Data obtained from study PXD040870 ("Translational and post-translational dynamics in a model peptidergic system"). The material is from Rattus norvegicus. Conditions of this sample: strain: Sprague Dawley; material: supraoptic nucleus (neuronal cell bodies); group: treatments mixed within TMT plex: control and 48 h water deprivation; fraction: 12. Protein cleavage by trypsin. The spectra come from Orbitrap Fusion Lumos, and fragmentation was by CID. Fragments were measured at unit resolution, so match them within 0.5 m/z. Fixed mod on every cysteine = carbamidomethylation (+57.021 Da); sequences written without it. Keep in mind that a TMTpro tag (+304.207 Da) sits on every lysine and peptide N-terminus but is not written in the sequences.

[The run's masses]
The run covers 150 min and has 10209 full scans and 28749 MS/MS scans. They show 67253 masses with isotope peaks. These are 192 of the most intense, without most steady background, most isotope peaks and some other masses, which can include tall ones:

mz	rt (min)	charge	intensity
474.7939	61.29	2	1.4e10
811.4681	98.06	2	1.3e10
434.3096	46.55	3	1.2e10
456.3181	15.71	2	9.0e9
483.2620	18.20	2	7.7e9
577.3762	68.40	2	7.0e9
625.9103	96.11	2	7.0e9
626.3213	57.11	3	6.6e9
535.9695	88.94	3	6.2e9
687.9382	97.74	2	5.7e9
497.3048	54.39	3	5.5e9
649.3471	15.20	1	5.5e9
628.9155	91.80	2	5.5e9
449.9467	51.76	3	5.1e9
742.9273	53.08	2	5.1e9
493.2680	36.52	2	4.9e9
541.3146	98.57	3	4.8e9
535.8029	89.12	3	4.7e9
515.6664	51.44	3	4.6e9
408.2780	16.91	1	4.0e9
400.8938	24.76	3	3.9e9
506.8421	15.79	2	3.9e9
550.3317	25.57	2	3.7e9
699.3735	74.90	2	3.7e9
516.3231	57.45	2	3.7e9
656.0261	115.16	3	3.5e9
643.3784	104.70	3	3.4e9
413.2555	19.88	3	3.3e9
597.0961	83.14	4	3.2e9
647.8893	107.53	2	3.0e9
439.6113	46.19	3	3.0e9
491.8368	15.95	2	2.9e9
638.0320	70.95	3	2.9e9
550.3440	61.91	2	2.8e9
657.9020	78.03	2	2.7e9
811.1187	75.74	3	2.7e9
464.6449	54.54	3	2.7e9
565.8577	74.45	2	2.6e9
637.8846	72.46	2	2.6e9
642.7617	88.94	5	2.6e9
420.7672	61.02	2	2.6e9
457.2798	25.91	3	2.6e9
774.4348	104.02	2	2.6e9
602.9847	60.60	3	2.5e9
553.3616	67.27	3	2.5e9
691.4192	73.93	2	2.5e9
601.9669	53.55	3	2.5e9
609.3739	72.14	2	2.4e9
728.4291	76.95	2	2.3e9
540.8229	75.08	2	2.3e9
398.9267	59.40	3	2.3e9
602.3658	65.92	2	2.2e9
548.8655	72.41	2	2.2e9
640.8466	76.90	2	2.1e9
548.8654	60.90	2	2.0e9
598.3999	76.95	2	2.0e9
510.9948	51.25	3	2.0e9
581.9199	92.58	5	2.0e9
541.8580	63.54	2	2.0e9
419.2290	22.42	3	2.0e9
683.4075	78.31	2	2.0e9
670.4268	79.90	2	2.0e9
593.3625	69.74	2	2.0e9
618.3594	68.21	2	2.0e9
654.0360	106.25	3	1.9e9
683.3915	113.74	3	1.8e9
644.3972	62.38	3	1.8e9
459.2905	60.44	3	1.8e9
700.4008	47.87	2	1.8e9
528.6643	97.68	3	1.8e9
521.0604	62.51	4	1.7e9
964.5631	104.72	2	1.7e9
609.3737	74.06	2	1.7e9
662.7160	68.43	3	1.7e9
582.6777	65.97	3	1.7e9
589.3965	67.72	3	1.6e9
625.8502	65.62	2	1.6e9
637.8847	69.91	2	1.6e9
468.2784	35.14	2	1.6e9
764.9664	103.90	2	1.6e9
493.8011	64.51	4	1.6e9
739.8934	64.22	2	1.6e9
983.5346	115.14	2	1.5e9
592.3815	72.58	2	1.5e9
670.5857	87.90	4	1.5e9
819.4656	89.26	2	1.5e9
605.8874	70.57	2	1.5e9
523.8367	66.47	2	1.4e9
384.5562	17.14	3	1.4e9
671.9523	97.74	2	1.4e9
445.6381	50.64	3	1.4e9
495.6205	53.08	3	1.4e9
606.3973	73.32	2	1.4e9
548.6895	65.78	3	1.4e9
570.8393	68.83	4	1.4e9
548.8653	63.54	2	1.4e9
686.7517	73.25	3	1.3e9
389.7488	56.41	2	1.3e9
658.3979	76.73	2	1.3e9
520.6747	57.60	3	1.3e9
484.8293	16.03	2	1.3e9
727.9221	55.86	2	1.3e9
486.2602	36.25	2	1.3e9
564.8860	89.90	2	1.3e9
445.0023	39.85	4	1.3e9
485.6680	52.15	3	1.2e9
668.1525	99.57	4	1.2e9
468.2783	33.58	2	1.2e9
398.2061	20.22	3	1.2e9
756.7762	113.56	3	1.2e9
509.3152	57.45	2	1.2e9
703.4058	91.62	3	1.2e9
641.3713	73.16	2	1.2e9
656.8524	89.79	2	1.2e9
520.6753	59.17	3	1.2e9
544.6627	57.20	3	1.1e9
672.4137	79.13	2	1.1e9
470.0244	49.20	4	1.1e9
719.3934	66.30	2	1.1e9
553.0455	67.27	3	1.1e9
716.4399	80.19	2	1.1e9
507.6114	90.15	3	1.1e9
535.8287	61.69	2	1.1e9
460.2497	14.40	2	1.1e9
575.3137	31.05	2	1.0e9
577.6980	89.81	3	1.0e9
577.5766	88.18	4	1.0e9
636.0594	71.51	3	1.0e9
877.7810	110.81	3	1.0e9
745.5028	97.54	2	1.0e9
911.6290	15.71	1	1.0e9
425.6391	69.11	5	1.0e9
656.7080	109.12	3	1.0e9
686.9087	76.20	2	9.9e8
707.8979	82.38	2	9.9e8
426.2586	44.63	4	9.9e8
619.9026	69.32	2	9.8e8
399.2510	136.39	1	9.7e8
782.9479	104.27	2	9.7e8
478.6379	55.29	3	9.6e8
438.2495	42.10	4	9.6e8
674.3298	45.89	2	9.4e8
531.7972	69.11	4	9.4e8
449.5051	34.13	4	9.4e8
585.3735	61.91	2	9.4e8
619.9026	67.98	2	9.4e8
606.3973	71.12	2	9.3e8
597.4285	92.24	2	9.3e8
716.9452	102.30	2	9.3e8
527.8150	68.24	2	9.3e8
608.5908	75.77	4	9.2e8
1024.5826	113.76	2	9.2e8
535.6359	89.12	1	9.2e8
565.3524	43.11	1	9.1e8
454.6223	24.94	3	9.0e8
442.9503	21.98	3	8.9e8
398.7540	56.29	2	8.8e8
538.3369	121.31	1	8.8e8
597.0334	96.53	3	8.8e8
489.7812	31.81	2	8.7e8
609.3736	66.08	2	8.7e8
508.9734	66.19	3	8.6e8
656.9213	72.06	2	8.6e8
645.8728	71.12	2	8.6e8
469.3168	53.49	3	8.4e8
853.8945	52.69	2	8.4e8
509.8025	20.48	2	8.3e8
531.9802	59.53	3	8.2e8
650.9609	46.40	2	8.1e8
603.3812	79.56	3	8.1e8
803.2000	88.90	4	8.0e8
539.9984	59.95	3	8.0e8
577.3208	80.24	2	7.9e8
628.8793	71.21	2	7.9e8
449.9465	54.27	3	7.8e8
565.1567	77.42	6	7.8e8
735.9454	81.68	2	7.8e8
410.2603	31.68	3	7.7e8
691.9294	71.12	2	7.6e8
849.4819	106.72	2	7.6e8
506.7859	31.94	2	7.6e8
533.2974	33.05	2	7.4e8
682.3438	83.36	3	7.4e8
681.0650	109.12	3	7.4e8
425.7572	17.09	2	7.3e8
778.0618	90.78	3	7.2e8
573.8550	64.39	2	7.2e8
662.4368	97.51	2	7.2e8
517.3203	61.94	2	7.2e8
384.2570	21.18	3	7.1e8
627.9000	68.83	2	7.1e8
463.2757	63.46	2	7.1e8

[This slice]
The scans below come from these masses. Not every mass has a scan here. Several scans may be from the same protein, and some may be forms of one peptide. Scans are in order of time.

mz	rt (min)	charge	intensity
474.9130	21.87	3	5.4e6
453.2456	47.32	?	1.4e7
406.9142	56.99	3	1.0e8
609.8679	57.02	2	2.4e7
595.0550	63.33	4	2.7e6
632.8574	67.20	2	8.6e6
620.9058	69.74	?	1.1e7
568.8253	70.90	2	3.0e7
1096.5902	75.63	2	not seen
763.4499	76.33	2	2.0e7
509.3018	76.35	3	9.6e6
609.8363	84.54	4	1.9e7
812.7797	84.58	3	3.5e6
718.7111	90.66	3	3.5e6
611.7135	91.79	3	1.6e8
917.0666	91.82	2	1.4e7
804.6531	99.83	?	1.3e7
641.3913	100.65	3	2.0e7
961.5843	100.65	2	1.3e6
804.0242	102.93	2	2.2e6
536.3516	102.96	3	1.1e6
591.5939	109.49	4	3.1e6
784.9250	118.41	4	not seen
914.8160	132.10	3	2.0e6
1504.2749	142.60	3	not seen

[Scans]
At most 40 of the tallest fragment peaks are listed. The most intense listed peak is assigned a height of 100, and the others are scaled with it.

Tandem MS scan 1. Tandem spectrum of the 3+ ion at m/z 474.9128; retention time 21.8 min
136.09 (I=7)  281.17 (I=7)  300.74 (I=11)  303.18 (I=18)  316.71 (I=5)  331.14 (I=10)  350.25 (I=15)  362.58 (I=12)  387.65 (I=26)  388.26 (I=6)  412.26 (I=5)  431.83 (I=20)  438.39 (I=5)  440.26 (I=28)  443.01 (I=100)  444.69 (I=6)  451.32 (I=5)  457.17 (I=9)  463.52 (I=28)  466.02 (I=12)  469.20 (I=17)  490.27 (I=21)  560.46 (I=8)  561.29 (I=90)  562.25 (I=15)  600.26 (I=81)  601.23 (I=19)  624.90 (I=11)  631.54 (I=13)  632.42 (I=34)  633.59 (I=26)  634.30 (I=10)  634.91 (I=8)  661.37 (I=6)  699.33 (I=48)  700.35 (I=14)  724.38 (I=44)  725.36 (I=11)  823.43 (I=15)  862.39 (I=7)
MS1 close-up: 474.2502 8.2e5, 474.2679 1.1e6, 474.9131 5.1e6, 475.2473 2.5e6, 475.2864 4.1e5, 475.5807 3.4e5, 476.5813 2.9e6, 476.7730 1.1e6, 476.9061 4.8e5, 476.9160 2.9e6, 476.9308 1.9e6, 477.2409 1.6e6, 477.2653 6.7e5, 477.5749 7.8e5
Top hit: GQAYVCHQR - 99%
Protein: Glutamine--tRNA ligase (Qars1, Q66H61)
Fragment annotation: 136.09: imm. Y, 281.17: b3²⁺, 300.74: y4²⁺, 303.18: y2, 350.25: y5²⁺, 362.58: b4²⁺, 412.26: b5²⁺, 431.83: y6²⁺, 440.26: y3, 469.20: precursor-H2O³⁺, 490.27: b2, 561.29: b3, 562.25: b3 13C, 600.26: y4, 601.23: y4 13C, 624.90: b8²⁺, 699.33: y5, 700.35: y5 13C, 724.38: b4, 725.36: b4 13C, 823.43: b5, 862.39: y6

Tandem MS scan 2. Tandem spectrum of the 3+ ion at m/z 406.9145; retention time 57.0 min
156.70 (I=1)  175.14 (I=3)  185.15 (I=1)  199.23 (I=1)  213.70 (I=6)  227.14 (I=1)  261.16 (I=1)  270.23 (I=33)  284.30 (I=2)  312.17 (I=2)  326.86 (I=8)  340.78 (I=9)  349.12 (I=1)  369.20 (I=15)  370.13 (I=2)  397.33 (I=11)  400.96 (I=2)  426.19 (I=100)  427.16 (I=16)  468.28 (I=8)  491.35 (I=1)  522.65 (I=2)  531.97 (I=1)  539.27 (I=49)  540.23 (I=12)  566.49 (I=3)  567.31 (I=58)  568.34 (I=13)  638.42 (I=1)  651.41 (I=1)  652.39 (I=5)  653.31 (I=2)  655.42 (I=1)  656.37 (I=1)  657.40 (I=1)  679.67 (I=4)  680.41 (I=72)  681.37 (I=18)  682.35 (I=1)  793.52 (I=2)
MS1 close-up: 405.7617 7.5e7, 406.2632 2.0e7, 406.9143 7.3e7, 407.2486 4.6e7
Top hit: YVILGGHR - 99%
Protein: Glutamate carboxypeptidase 2 (Folh1, P70627)
Fragment annotation: 175.14: y1, 213.70: y4²⁺, 270.23: y5²⁺, 312.17: y2, 326.86: y6²⁺, 340.78: b3²⁺, 369.20: y3, 370.13: y3 13C, 397.33: b4²⁺, 400.96: precursor-H2O³⁺, 426.19: y4, 427.16: y4 13C, 468.28: b1, 539.27: y5, 540.23: y5 13C, 567.31: b2, 568.34: b2 13C, 680.41: b3, 681.37: b3 13C, 793.52: b4

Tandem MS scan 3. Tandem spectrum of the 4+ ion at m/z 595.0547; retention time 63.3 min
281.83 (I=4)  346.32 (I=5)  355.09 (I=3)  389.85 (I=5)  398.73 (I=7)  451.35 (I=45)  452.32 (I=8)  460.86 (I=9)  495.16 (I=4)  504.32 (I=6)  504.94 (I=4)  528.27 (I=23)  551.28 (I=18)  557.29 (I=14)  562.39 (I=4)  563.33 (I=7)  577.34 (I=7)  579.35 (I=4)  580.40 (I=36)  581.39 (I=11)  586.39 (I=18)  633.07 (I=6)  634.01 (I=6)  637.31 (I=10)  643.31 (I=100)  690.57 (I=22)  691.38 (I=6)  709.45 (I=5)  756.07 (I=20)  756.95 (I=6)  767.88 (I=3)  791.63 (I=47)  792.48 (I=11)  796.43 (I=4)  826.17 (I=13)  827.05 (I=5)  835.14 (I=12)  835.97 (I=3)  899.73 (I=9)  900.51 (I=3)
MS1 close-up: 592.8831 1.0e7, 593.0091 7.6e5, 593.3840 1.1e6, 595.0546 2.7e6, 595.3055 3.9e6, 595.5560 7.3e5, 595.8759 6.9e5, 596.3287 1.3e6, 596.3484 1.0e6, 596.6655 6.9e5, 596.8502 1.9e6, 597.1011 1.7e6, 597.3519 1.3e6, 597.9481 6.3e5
Top hit: EHHLSEVQN[+0.9840]MASEEK - 85% or EHHLSEVQ[+0.9840]NMASEEK - 5%
The site of the modification is ambiguous.
Protein: Isocitrate dehydrogenase [NAD] subunit beta, mitochondrial (Idh3B, Q68FX0)
Fragment annotation under the best match: 398.73: y4²⁺, 451.35: y1, 452.32: y1 13C, 460.86: b9³⁺, 528.27: b11³⁺, 557.29: y7²⁺ or b12³⁺, 562.39: y2-H2O, 563.33: y2-NH3, 580.40: y2, 581.39: y2 13C, 633.07: b8²⁺, 643.31: b14³⁺, 690.57: b9²⁺, 709.45: y3, 756.07: b10²⁺, 791.63: b11²⁺, 796.43: y4, 835.14: b12²⁺, 899.73: b13²⁺

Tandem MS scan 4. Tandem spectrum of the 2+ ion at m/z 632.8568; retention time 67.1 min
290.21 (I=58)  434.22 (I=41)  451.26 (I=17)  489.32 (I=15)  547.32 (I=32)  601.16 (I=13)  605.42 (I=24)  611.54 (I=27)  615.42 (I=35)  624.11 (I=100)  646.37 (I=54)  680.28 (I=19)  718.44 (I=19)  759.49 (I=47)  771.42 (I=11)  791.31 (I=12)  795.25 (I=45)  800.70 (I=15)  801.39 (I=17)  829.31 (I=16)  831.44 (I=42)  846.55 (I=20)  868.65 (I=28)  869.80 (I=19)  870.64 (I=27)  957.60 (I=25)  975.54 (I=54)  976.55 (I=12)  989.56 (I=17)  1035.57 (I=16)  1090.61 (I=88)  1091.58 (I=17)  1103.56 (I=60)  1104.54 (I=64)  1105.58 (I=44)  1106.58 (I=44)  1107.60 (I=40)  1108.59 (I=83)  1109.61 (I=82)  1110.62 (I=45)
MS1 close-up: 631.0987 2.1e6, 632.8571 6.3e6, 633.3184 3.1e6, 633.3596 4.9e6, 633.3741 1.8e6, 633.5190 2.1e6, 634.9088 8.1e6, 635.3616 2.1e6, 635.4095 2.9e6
Top hit: EIVLSEDR - 80% or ELVLSEDR - 20%
The sequence fits with Ile and with Leu.
Protein: Beta-mannosidase (Manba, Q4FZV0) (or a close relative)
Fragment annotation under the best match: 290.21: y2, 434.22: b1, 547.32: b2, 624.11: precursor-H2O²⁺, 646.37: b3, 718.44: y6, 759.49: b4, 831.44: y7, 846.55: b5, 957.60: b6-H2O, 975.54: b6, 976.55: b6 13C, 1090.61: b7, 1091.58: b7 13C

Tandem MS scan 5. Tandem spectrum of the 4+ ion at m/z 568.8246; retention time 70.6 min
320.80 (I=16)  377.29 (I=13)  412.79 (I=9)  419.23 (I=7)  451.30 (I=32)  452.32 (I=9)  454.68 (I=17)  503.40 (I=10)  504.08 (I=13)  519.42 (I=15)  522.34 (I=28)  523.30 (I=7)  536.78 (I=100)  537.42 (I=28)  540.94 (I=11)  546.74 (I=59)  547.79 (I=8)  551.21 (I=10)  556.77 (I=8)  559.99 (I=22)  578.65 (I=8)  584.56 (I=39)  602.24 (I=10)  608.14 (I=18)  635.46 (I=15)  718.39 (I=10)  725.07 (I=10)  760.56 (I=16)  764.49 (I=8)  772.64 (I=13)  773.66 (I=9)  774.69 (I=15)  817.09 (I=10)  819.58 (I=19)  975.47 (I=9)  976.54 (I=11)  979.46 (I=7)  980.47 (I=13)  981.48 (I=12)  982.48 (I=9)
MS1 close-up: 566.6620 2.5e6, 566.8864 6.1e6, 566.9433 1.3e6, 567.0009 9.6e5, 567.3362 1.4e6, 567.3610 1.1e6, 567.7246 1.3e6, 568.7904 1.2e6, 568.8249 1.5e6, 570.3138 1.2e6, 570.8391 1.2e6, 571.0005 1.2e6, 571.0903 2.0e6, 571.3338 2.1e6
Top hit: TPHLAGTQHNFELAK - 99%
Protein: Glutamate carboxypeptidase 2 (Folh1, P70627)
Fragment annotation: 320.80: b3²⁺, 377.29: b4²⁺, 412.79: b5²⁺, 451.30: y1, 452.32: y1 13C, 454.68: b10³⁺, 503.40: b2, 522.34: y2, 523.30: y2 13C, 546.74: b12³⁺ or b8-H2O²⁺, 584.56: b13³⁺, 608.14: b14³⁺, 635.46: y3, 725.07: y10²⁺, 760.56: y11²⁺, 764.49: y4, 817.09: y12²⁺, 819.58: b12²⁺

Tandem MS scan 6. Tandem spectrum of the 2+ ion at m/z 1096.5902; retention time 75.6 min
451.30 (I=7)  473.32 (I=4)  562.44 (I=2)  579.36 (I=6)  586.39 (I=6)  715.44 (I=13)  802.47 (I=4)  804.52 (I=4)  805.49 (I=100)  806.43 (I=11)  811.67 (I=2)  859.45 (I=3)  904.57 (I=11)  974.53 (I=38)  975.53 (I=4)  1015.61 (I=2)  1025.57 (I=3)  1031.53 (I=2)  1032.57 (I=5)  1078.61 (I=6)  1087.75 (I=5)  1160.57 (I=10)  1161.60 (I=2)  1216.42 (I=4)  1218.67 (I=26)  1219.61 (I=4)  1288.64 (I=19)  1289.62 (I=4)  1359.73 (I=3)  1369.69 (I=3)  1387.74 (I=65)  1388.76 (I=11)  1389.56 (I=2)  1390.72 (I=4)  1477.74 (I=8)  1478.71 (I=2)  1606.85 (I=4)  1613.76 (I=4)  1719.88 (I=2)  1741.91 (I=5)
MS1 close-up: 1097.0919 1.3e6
Top hit: PALESGDGEQVPEQK - 99%
Protein: Ubiquitin carboxyl-terminal hydrolase (Usp5, A6ILL7)
Fragment annotation: 451.30: y1, 473.32: b2, 562.44: y2-NH3, 579.36: y2, 586.39: b3, 715.44: b4, 802.47: b5, 805.49: y4, 806.43: y4 13C, 859.45: b6, 904.57: y5, 974.53: b7, 975.53: b7 13C, 1015.61: y6-NH3, 1031.53: b8, 1032.57: y6, 1087.75: precursor-H2O²⁺, 1160.57: b9, 1218.67: y8, 1219.61: y8 13C, 1288.64: b10, 1289.62: b10 13C, 1359.73: a11, 1369.69: b11-H2O, 1387.74: b11, 1388.76: b11 13C, 1390.72: y10, 1477.74: y11, 1478.71: y11 13C, 1606.85: y12, 1613.76: b13, 1719.88: y13, 1741.91: b14

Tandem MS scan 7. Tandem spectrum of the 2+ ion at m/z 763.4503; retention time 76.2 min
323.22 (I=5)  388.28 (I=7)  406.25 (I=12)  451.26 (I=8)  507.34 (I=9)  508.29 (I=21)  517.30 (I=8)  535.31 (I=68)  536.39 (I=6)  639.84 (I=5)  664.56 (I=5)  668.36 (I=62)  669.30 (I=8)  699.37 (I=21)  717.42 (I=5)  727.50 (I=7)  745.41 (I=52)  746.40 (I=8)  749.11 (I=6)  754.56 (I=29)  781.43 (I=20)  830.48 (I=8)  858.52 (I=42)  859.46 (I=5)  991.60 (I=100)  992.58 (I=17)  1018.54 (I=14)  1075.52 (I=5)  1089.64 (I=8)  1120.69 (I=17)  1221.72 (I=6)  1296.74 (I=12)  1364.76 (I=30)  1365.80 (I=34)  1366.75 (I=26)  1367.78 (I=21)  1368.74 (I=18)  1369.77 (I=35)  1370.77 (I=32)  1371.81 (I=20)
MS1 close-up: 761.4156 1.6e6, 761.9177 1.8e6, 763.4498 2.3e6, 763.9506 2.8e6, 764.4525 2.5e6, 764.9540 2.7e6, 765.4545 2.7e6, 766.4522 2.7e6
Top hit: TEPLICGK - 99%
Protein: G protein-regulated inducer of neurite outgrowth 1 (Gprin1, A0A8I6AJM0)
Fragment annotation: 406.25: b1, 451.26: y1, 507.34: a2, 508.29: y2, 517.30: b2-H2O, 535.31: b2, 536.39: b2 13C, 668.36: y3, 669.30: y3 13C, 717.42: a4, 727.50: b4-H2O, 745.41: b4, 746.40: b4 13C, 754.56: precursor-H2O²⁺, 781.43: y4, 830.48: a5, 858.52: b5, 859.46: b5 13C, 991.60: y6, 992.58: y6 13C, 1018.54: b6, 1075.52: b7, 1120.69: y7

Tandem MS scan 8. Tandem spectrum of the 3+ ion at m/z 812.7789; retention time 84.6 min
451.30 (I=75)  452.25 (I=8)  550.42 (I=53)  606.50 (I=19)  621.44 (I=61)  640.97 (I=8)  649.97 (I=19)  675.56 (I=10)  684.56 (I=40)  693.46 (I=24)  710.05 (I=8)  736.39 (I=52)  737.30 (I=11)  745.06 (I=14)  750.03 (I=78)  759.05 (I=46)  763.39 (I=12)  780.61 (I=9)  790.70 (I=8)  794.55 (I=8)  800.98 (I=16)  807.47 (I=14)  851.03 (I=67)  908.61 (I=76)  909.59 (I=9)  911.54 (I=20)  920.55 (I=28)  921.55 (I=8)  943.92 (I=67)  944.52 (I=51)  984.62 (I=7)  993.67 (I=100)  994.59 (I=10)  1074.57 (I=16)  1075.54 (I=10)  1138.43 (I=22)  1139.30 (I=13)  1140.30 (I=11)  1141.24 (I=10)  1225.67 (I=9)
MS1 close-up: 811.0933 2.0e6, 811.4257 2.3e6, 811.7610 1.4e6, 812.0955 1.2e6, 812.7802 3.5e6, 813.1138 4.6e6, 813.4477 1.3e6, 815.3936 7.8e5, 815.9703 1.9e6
Top hit: HLNLEYHSSMIADAVK - 99%
Protein: Isocitrate dehydrogenase [NAD] subunit beta, mitochondrial (Idh3B, Q68FX0)
Fragment annotation: 451.30: y1, 452.25: y1 13C, 550.42: y2, 606.50: b7²⁺, 621.44: y3, 640.97: b8-H2O²⁺, 649.97: b8²⁺, 684.56: b9-H2O²⁺, 693.46: b9²⁺, 736.39: y4, 737.30: y4 13C, 750.03: b10-H2O²⁺, 759.05: b10²⁺, 763.39: y11²⁺, 807.47: y5, 851.03: b12²⁺, 908.61: b13²⁺, 911.54: b5, 920.55: y6, 921.55: y6 13C, 943.92: b14²⁺, 984.62: b15-H2O²⁺, 993.67: b15²⁺, 1074.57: b6, 1075.54: b6 13C, 1225.67: y9

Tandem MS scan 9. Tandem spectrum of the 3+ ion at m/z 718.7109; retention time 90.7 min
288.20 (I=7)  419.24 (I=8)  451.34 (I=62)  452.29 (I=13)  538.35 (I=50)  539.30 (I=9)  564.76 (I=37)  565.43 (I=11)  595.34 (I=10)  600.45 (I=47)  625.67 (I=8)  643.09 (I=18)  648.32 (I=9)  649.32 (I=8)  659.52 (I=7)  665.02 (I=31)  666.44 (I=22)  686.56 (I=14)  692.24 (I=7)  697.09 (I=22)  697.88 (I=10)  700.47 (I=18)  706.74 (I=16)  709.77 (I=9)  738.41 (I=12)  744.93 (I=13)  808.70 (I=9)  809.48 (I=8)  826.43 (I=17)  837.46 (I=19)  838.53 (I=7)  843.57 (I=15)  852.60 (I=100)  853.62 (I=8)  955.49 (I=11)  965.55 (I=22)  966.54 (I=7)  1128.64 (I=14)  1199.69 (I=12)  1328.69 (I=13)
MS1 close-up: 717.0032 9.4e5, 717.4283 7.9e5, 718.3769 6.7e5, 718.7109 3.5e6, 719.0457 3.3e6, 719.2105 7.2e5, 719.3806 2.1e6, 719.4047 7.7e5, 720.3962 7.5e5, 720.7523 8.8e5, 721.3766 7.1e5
Top hit: FQSAVQYAECQSK - 99%
Protein: Beta-mannosidase (Manba, Q4FZV0)
Fragment annotation: 419.24: b5²⁺, 451.34: y1, 538.35: y2, 539.30: y2 13C, 564.76: b7²⁺, 595.34: y7²⁺, 600.45: b8²⁺, 648.32: y3-H2O, 659.52: y8²⁺, 665.02: b9²⁺, 666.44: y3, 738.41: b4, 808.70: b11²⁺, 826.43: y4, 837.46: b5, 838.53: b5 13C, 843.57: b12-H2O²⁺ or y12-NH3²⁺, 852.60: b12²⁺, 955.49: y5, 965.55: b6, 966.54: b6 13C, 1128.64: b7, 1199.69: b8, 1328.69: b9

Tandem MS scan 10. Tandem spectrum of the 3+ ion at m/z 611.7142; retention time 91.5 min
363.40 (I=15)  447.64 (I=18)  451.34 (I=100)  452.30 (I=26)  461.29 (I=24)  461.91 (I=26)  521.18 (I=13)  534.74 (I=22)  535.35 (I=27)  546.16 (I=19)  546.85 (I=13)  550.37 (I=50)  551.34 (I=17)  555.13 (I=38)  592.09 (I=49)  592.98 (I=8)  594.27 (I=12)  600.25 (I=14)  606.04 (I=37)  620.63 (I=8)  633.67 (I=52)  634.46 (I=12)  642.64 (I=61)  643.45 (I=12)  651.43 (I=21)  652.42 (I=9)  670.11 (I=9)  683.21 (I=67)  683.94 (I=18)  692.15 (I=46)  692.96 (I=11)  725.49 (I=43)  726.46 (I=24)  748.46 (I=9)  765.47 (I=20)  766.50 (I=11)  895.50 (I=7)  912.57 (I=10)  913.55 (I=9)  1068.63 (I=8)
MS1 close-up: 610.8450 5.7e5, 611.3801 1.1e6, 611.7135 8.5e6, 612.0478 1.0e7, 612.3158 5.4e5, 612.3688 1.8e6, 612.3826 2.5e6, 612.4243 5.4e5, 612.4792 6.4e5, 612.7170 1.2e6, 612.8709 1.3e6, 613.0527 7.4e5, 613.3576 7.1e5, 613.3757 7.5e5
Top hit: HLGLPVFNTVK - 99%
Protein: Succinate--CoA ligase [ADP/GDP-forming] subunit alpha, mitochondrial (Suclg1, P13086)
Fragment annotation: 363.40: b4²⁺, 451.34: y1, 452.30: y1 13C, 461.29: b6²⁺, 534.74: b7²⁺, 550.37: y2, 551.34: y2 13C, 555.13: y7²⁺, 592.09: b8²⁺, 594.27: b3-H2O, 606.04: precursor-H2O³⁺, 642.64: b9²⁺, 651.43: y3, 652.42: y3 13C, 692.15: b10²⁺, 725.49: b4, 726.46: b4 13C, 748.46: y4-NH3, 765.47: y4, 766.50: y4 13C, 895.50: y5-NH3, 912.57: y5, 1068.63: b7

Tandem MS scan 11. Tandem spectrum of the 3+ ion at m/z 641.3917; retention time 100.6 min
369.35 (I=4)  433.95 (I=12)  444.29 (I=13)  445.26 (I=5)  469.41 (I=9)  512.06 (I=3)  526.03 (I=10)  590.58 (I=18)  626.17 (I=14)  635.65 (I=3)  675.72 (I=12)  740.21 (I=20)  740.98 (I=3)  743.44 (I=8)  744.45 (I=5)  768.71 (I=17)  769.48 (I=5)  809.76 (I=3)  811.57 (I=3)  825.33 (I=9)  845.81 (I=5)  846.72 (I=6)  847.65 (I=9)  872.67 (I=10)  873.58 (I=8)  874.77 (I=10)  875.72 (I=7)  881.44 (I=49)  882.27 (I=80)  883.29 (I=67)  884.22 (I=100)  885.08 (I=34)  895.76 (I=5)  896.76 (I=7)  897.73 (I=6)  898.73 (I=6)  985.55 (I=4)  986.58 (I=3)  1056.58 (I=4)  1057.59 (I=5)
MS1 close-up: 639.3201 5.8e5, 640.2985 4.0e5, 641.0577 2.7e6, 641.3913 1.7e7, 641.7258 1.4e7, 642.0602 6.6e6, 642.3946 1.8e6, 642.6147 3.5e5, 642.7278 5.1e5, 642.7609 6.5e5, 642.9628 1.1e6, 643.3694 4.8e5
Top hit: KEALEAVEGLVR - 99%
Protein: Cytoskeleton-associated protein 5 (Ckap5, A0A8I6ALB1)
Fragment annotation: 433.95: b2²⁺, 444.29: y4, 445.26: y4 13C, 469.41: b3²⁺, 526.03: b4²⁺, 590.58: b5²⁺, 626.17: b6²⁺, 635.65: precursor-H2O³⁺, 675.72: b7²⁺, 740.21: b8²⁺, 743.44: y7, 768.71: b9²⁺, 825.33: b10²⁺, 872.67: y8, 874.77: b11²⁺, 985.55: y9, 1056.58: y10

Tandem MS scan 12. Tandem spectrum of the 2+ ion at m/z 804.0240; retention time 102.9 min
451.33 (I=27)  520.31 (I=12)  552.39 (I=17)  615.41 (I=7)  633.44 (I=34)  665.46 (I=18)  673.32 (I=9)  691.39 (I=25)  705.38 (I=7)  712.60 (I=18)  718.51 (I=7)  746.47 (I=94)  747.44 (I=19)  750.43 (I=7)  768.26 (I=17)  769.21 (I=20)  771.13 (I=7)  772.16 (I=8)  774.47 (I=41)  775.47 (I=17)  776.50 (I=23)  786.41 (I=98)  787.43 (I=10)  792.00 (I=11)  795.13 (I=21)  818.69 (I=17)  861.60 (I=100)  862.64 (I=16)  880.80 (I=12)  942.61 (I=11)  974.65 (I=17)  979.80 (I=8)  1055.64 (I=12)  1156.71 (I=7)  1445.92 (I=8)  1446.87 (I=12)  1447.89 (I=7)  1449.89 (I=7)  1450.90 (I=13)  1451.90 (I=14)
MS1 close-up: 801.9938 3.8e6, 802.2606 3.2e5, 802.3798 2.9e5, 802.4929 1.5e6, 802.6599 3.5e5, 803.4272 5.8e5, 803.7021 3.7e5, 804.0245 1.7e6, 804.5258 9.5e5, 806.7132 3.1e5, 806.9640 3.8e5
Top hit: GASLLPVLTK - 99%
Protein: Triokinase/FMN cyclase (Tkfc, Q4KLZ6)
Fragment annotation: 451.33: y1, 520.31: b3, 552.39: y2, 615.41: b4-H2O, 633.44: b4, 665.46: y3, 718.51: a5, 746.47: b5, 747.44: b5 13C, 795.13: precursor-H2O²⁺, 861.60: y5, 862.64: y5 13C, 942.61: b7, 974.65: y6, 1055.64: b8, 1156.71: b9

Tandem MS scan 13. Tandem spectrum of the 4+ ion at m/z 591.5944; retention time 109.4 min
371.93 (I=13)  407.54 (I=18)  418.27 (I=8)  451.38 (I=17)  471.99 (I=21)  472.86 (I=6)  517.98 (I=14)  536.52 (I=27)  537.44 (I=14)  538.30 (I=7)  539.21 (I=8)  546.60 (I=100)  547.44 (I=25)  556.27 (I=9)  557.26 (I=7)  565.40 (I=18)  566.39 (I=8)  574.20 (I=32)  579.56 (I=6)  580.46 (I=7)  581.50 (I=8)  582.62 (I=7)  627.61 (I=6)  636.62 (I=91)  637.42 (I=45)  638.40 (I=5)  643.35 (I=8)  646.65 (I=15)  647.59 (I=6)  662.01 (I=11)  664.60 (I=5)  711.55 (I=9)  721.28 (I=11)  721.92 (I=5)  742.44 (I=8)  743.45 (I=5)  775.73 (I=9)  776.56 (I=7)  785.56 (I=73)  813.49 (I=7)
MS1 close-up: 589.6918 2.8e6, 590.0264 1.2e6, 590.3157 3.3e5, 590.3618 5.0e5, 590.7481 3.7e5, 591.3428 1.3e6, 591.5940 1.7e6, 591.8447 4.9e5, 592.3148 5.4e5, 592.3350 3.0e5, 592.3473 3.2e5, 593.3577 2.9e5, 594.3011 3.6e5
Top hit: LPQVAEEISGPLTSANK selected as M+1 - 99%
Protein: Flotillin-1 (Flot1, Q9Z1E1)
Fragment annotation: 371.93: b4²⁺, 418.27: b1, 451.38: y1, 471.99: b6²⁺, 517.98: y7²⁺, 536.52: b7²⁺, 546.60: y8²⁺, 565.40: y2, 566.39: y2 13C, 636.62: b9²⁺ or y3, 643.35: b3, 646.65: y10²⁺, 742.44: b4, 743.45: b4 13C, 775.73: y12²⁺, 785.56: a5, 813.49: b5

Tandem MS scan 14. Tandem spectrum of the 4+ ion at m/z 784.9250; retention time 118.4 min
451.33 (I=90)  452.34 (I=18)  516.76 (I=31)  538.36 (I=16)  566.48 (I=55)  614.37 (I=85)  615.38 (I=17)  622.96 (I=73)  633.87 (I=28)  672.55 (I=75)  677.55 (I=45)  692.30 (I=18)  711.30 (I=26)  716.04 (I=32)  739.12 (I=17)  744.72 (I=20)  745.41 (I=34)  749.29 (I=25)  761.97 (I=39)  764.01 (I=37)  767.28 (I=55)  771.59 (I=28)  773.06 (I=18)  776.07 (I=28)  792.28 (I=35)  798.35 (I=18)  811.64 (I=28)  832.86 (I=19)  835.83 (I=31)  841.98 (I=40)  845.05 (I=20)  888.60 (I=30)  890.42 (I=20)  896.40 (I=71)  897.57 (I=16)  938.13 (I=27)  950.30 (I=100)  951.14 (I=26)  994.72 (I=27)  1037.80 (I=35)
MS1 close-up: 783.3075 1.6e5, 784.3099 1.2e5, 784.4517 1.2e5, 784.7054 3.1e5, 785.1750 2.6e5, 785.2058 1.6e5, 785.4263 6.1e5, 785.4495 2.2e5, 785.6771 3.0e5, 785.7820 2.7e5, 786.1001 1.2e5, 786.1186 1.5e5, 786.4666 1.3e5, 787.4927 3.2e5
Top hit: ISALQSAGVIVSM[+15.9949]SPAQLGTCMYK - 55% or anything else - 45%
Protein: Succinate--CoA ligase [ADP/GDP-forming] subunit alpha, mitochondrial (Suclg1, P13086), if the peptide is right
Fragment annotation: 451.33: y1, 452.34: y1 13C, 614.37: y2, 615.38: y2 13C, 716.04: b12²⁺, 745.41: y3, 832.86: b14²⁺, 845.05: y12-H2O²⁺, 938.13: y14-H2O²⁺, 994.72: y15-H2O²⁺, 1037.80: b18²⁺

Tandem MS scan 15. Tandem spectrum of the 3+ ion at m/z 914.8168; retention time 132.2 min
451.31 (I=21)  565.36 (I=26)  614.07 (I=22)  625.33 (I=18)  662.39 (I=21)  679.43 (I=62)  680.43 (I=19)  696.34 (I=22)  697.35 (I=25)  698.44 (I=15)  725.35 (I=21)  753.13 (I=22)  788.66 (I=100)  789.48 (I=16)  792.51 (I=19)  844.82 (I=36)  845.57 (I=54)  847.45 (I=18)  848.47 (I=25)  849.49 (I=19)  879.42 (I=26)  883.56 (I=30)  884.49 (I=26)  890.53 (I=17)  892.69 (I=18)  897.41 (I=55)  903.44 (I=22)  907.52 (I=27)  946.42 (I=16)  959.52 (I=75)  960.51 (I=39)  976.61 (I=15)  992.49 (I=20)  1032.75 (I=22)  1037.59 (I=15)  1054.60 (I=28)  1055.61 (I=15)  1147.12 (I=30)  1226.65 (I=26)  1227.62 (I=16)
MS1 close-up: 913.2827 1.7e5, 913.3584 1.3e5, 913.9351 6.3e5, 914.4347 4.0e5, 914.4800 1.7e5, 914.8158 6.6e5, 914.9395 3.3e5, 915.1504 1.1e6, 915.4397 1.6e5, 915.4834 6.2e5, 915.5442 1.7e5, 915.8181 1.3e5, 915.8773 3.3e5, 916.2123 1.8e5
Top hit: YAGESFPGIYDALFDINNK - 99%
Protein: Glutamate carboxypeptidase 2 (Folh1, P70627)
Fragment annotation: 451.31: y1, 565.36: y2, 614.07: b9²⁺, 662.39: y3-NH3, 679.43: y3, 680.43: y3 13C, 697.35: a4, 725.35: b4, 753.13: b11²⁺, 788.66: b12²⁺, 792.51: y4, 844.82: b13²⁺, 883.56: y13-H2O²⁺, 890.53: y5-NH3, 892.69: y13²⁺, 907.52: y5, 959.52: b6, 960.51: b6 13C, 1032.75: b16²⁺, 1037.59: y6-NH3, 1054.60: y6, 1055.61: y6 13C, 1226.65: b9, 1227.62: b9 13C

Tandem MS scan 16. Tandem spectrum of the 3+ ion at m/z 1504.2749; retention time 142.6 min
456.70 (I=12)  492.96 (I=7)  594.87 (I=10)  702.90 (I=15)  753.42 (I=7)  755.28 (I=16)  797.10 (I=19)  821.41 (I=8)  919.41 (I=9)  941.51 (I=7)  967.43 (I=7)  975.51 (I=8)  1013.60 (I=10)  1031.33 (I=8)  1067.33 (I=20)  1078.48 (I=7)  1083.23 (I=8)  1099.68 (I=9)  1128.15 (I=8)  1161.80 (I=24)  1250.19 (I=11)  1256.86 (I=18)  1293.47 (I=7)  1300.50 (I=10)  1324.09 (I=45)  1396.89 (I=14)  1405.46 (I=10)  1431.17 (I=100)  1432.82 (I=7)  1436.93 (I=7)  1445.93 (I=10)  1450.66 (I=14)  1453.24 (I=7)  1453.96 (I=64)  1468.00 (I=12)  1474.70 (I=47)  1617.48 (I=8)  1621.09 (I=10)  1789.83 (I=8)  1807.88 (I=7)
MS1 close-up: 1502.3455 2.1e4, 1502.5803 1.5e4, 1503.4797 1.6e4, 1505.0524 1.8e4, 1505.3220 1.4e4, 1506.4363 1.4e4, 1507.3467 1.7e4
Top hit: unknown

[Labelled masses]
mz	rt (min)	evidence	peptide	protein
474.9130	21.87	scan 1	GQAYVCHQR	Qars1
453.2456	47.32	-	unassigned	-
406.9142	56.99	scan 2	YVILGGHR	Folh1
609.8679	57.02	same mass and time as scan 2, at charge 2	YVILGGHR	Folh1
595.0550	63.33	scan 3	EHHLSEVQN[+0.9840]MASEEK (site uncertain)	Idh3B
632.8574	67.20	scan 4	EIVLSEDR (I or L uncertain)	Manba (or a close relative)
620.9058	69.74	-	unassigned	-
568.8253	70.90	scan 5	TPHLAGTQHNFELAK	Folh1
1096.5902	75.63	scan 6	PALESGDGEQVPEQK	Usp5
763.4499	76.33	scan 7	TEPLICGK	Gprin1
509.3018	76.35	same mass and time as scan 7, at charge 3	TEPLICGK	Gprin1
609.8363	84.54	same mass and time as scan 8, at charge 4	HLNLEYHSSMIADAVK	Idh3B
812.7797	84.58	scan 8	HLNLEYHSSMIADAVK	Idh3B
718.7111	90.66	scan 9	FQSAVQYAECQSK	Manba
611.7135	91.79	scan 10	HLGLPVFNTVK	Suclg1
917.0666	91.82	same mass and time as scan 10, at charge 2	HLGLPVFNTVK	Suclg1
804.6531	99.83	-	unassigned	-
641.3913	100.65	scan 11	KEALEAVEGLVR	Ckap5
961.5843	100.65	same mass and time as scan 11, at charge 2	KEALEAVEGLVR	Ckap5
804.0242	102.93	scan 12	GASLLPVLTK	Tkfc
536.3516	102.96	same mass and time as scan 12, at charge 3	GASLLPVLTK	Tkfc
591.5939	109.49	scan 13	LPQVAEEISGPLTSANK selected as M+1	Flot1
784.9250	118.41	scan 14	ISALQSAGVIVSM[+15.9949]SPAQLGTCMYK (uncertain)	Suclg1, if the peptide is right
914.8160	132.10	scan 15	YAGESFPGIYDALFDINNK	Folh1
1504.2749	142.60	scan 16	unassigned	-

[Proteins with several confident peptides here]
- Scans 2, 5 and 15: 3 peptides of Glutamate carboxypeptidase 2 (Folh1, P70627). These scans cover residues 82-96, 373-380 and 702-720 of its 752 residues.
- Scans 3 and 8: 2 peptides of Isocitrate dehydrogenase [NAD] subunit beta, mitochondrial (Idh3B, Q68FX0). These scans cover residues 82-96 and 335-350 of its 385 residues.
- Scans 4 and 9: 2 peptides of Beta-mannosidase (Manba, Q4FZV0). These scans cover residues 144-156 and 491-498 of its 881 residues. 1 of the peptides could also come from a close relative.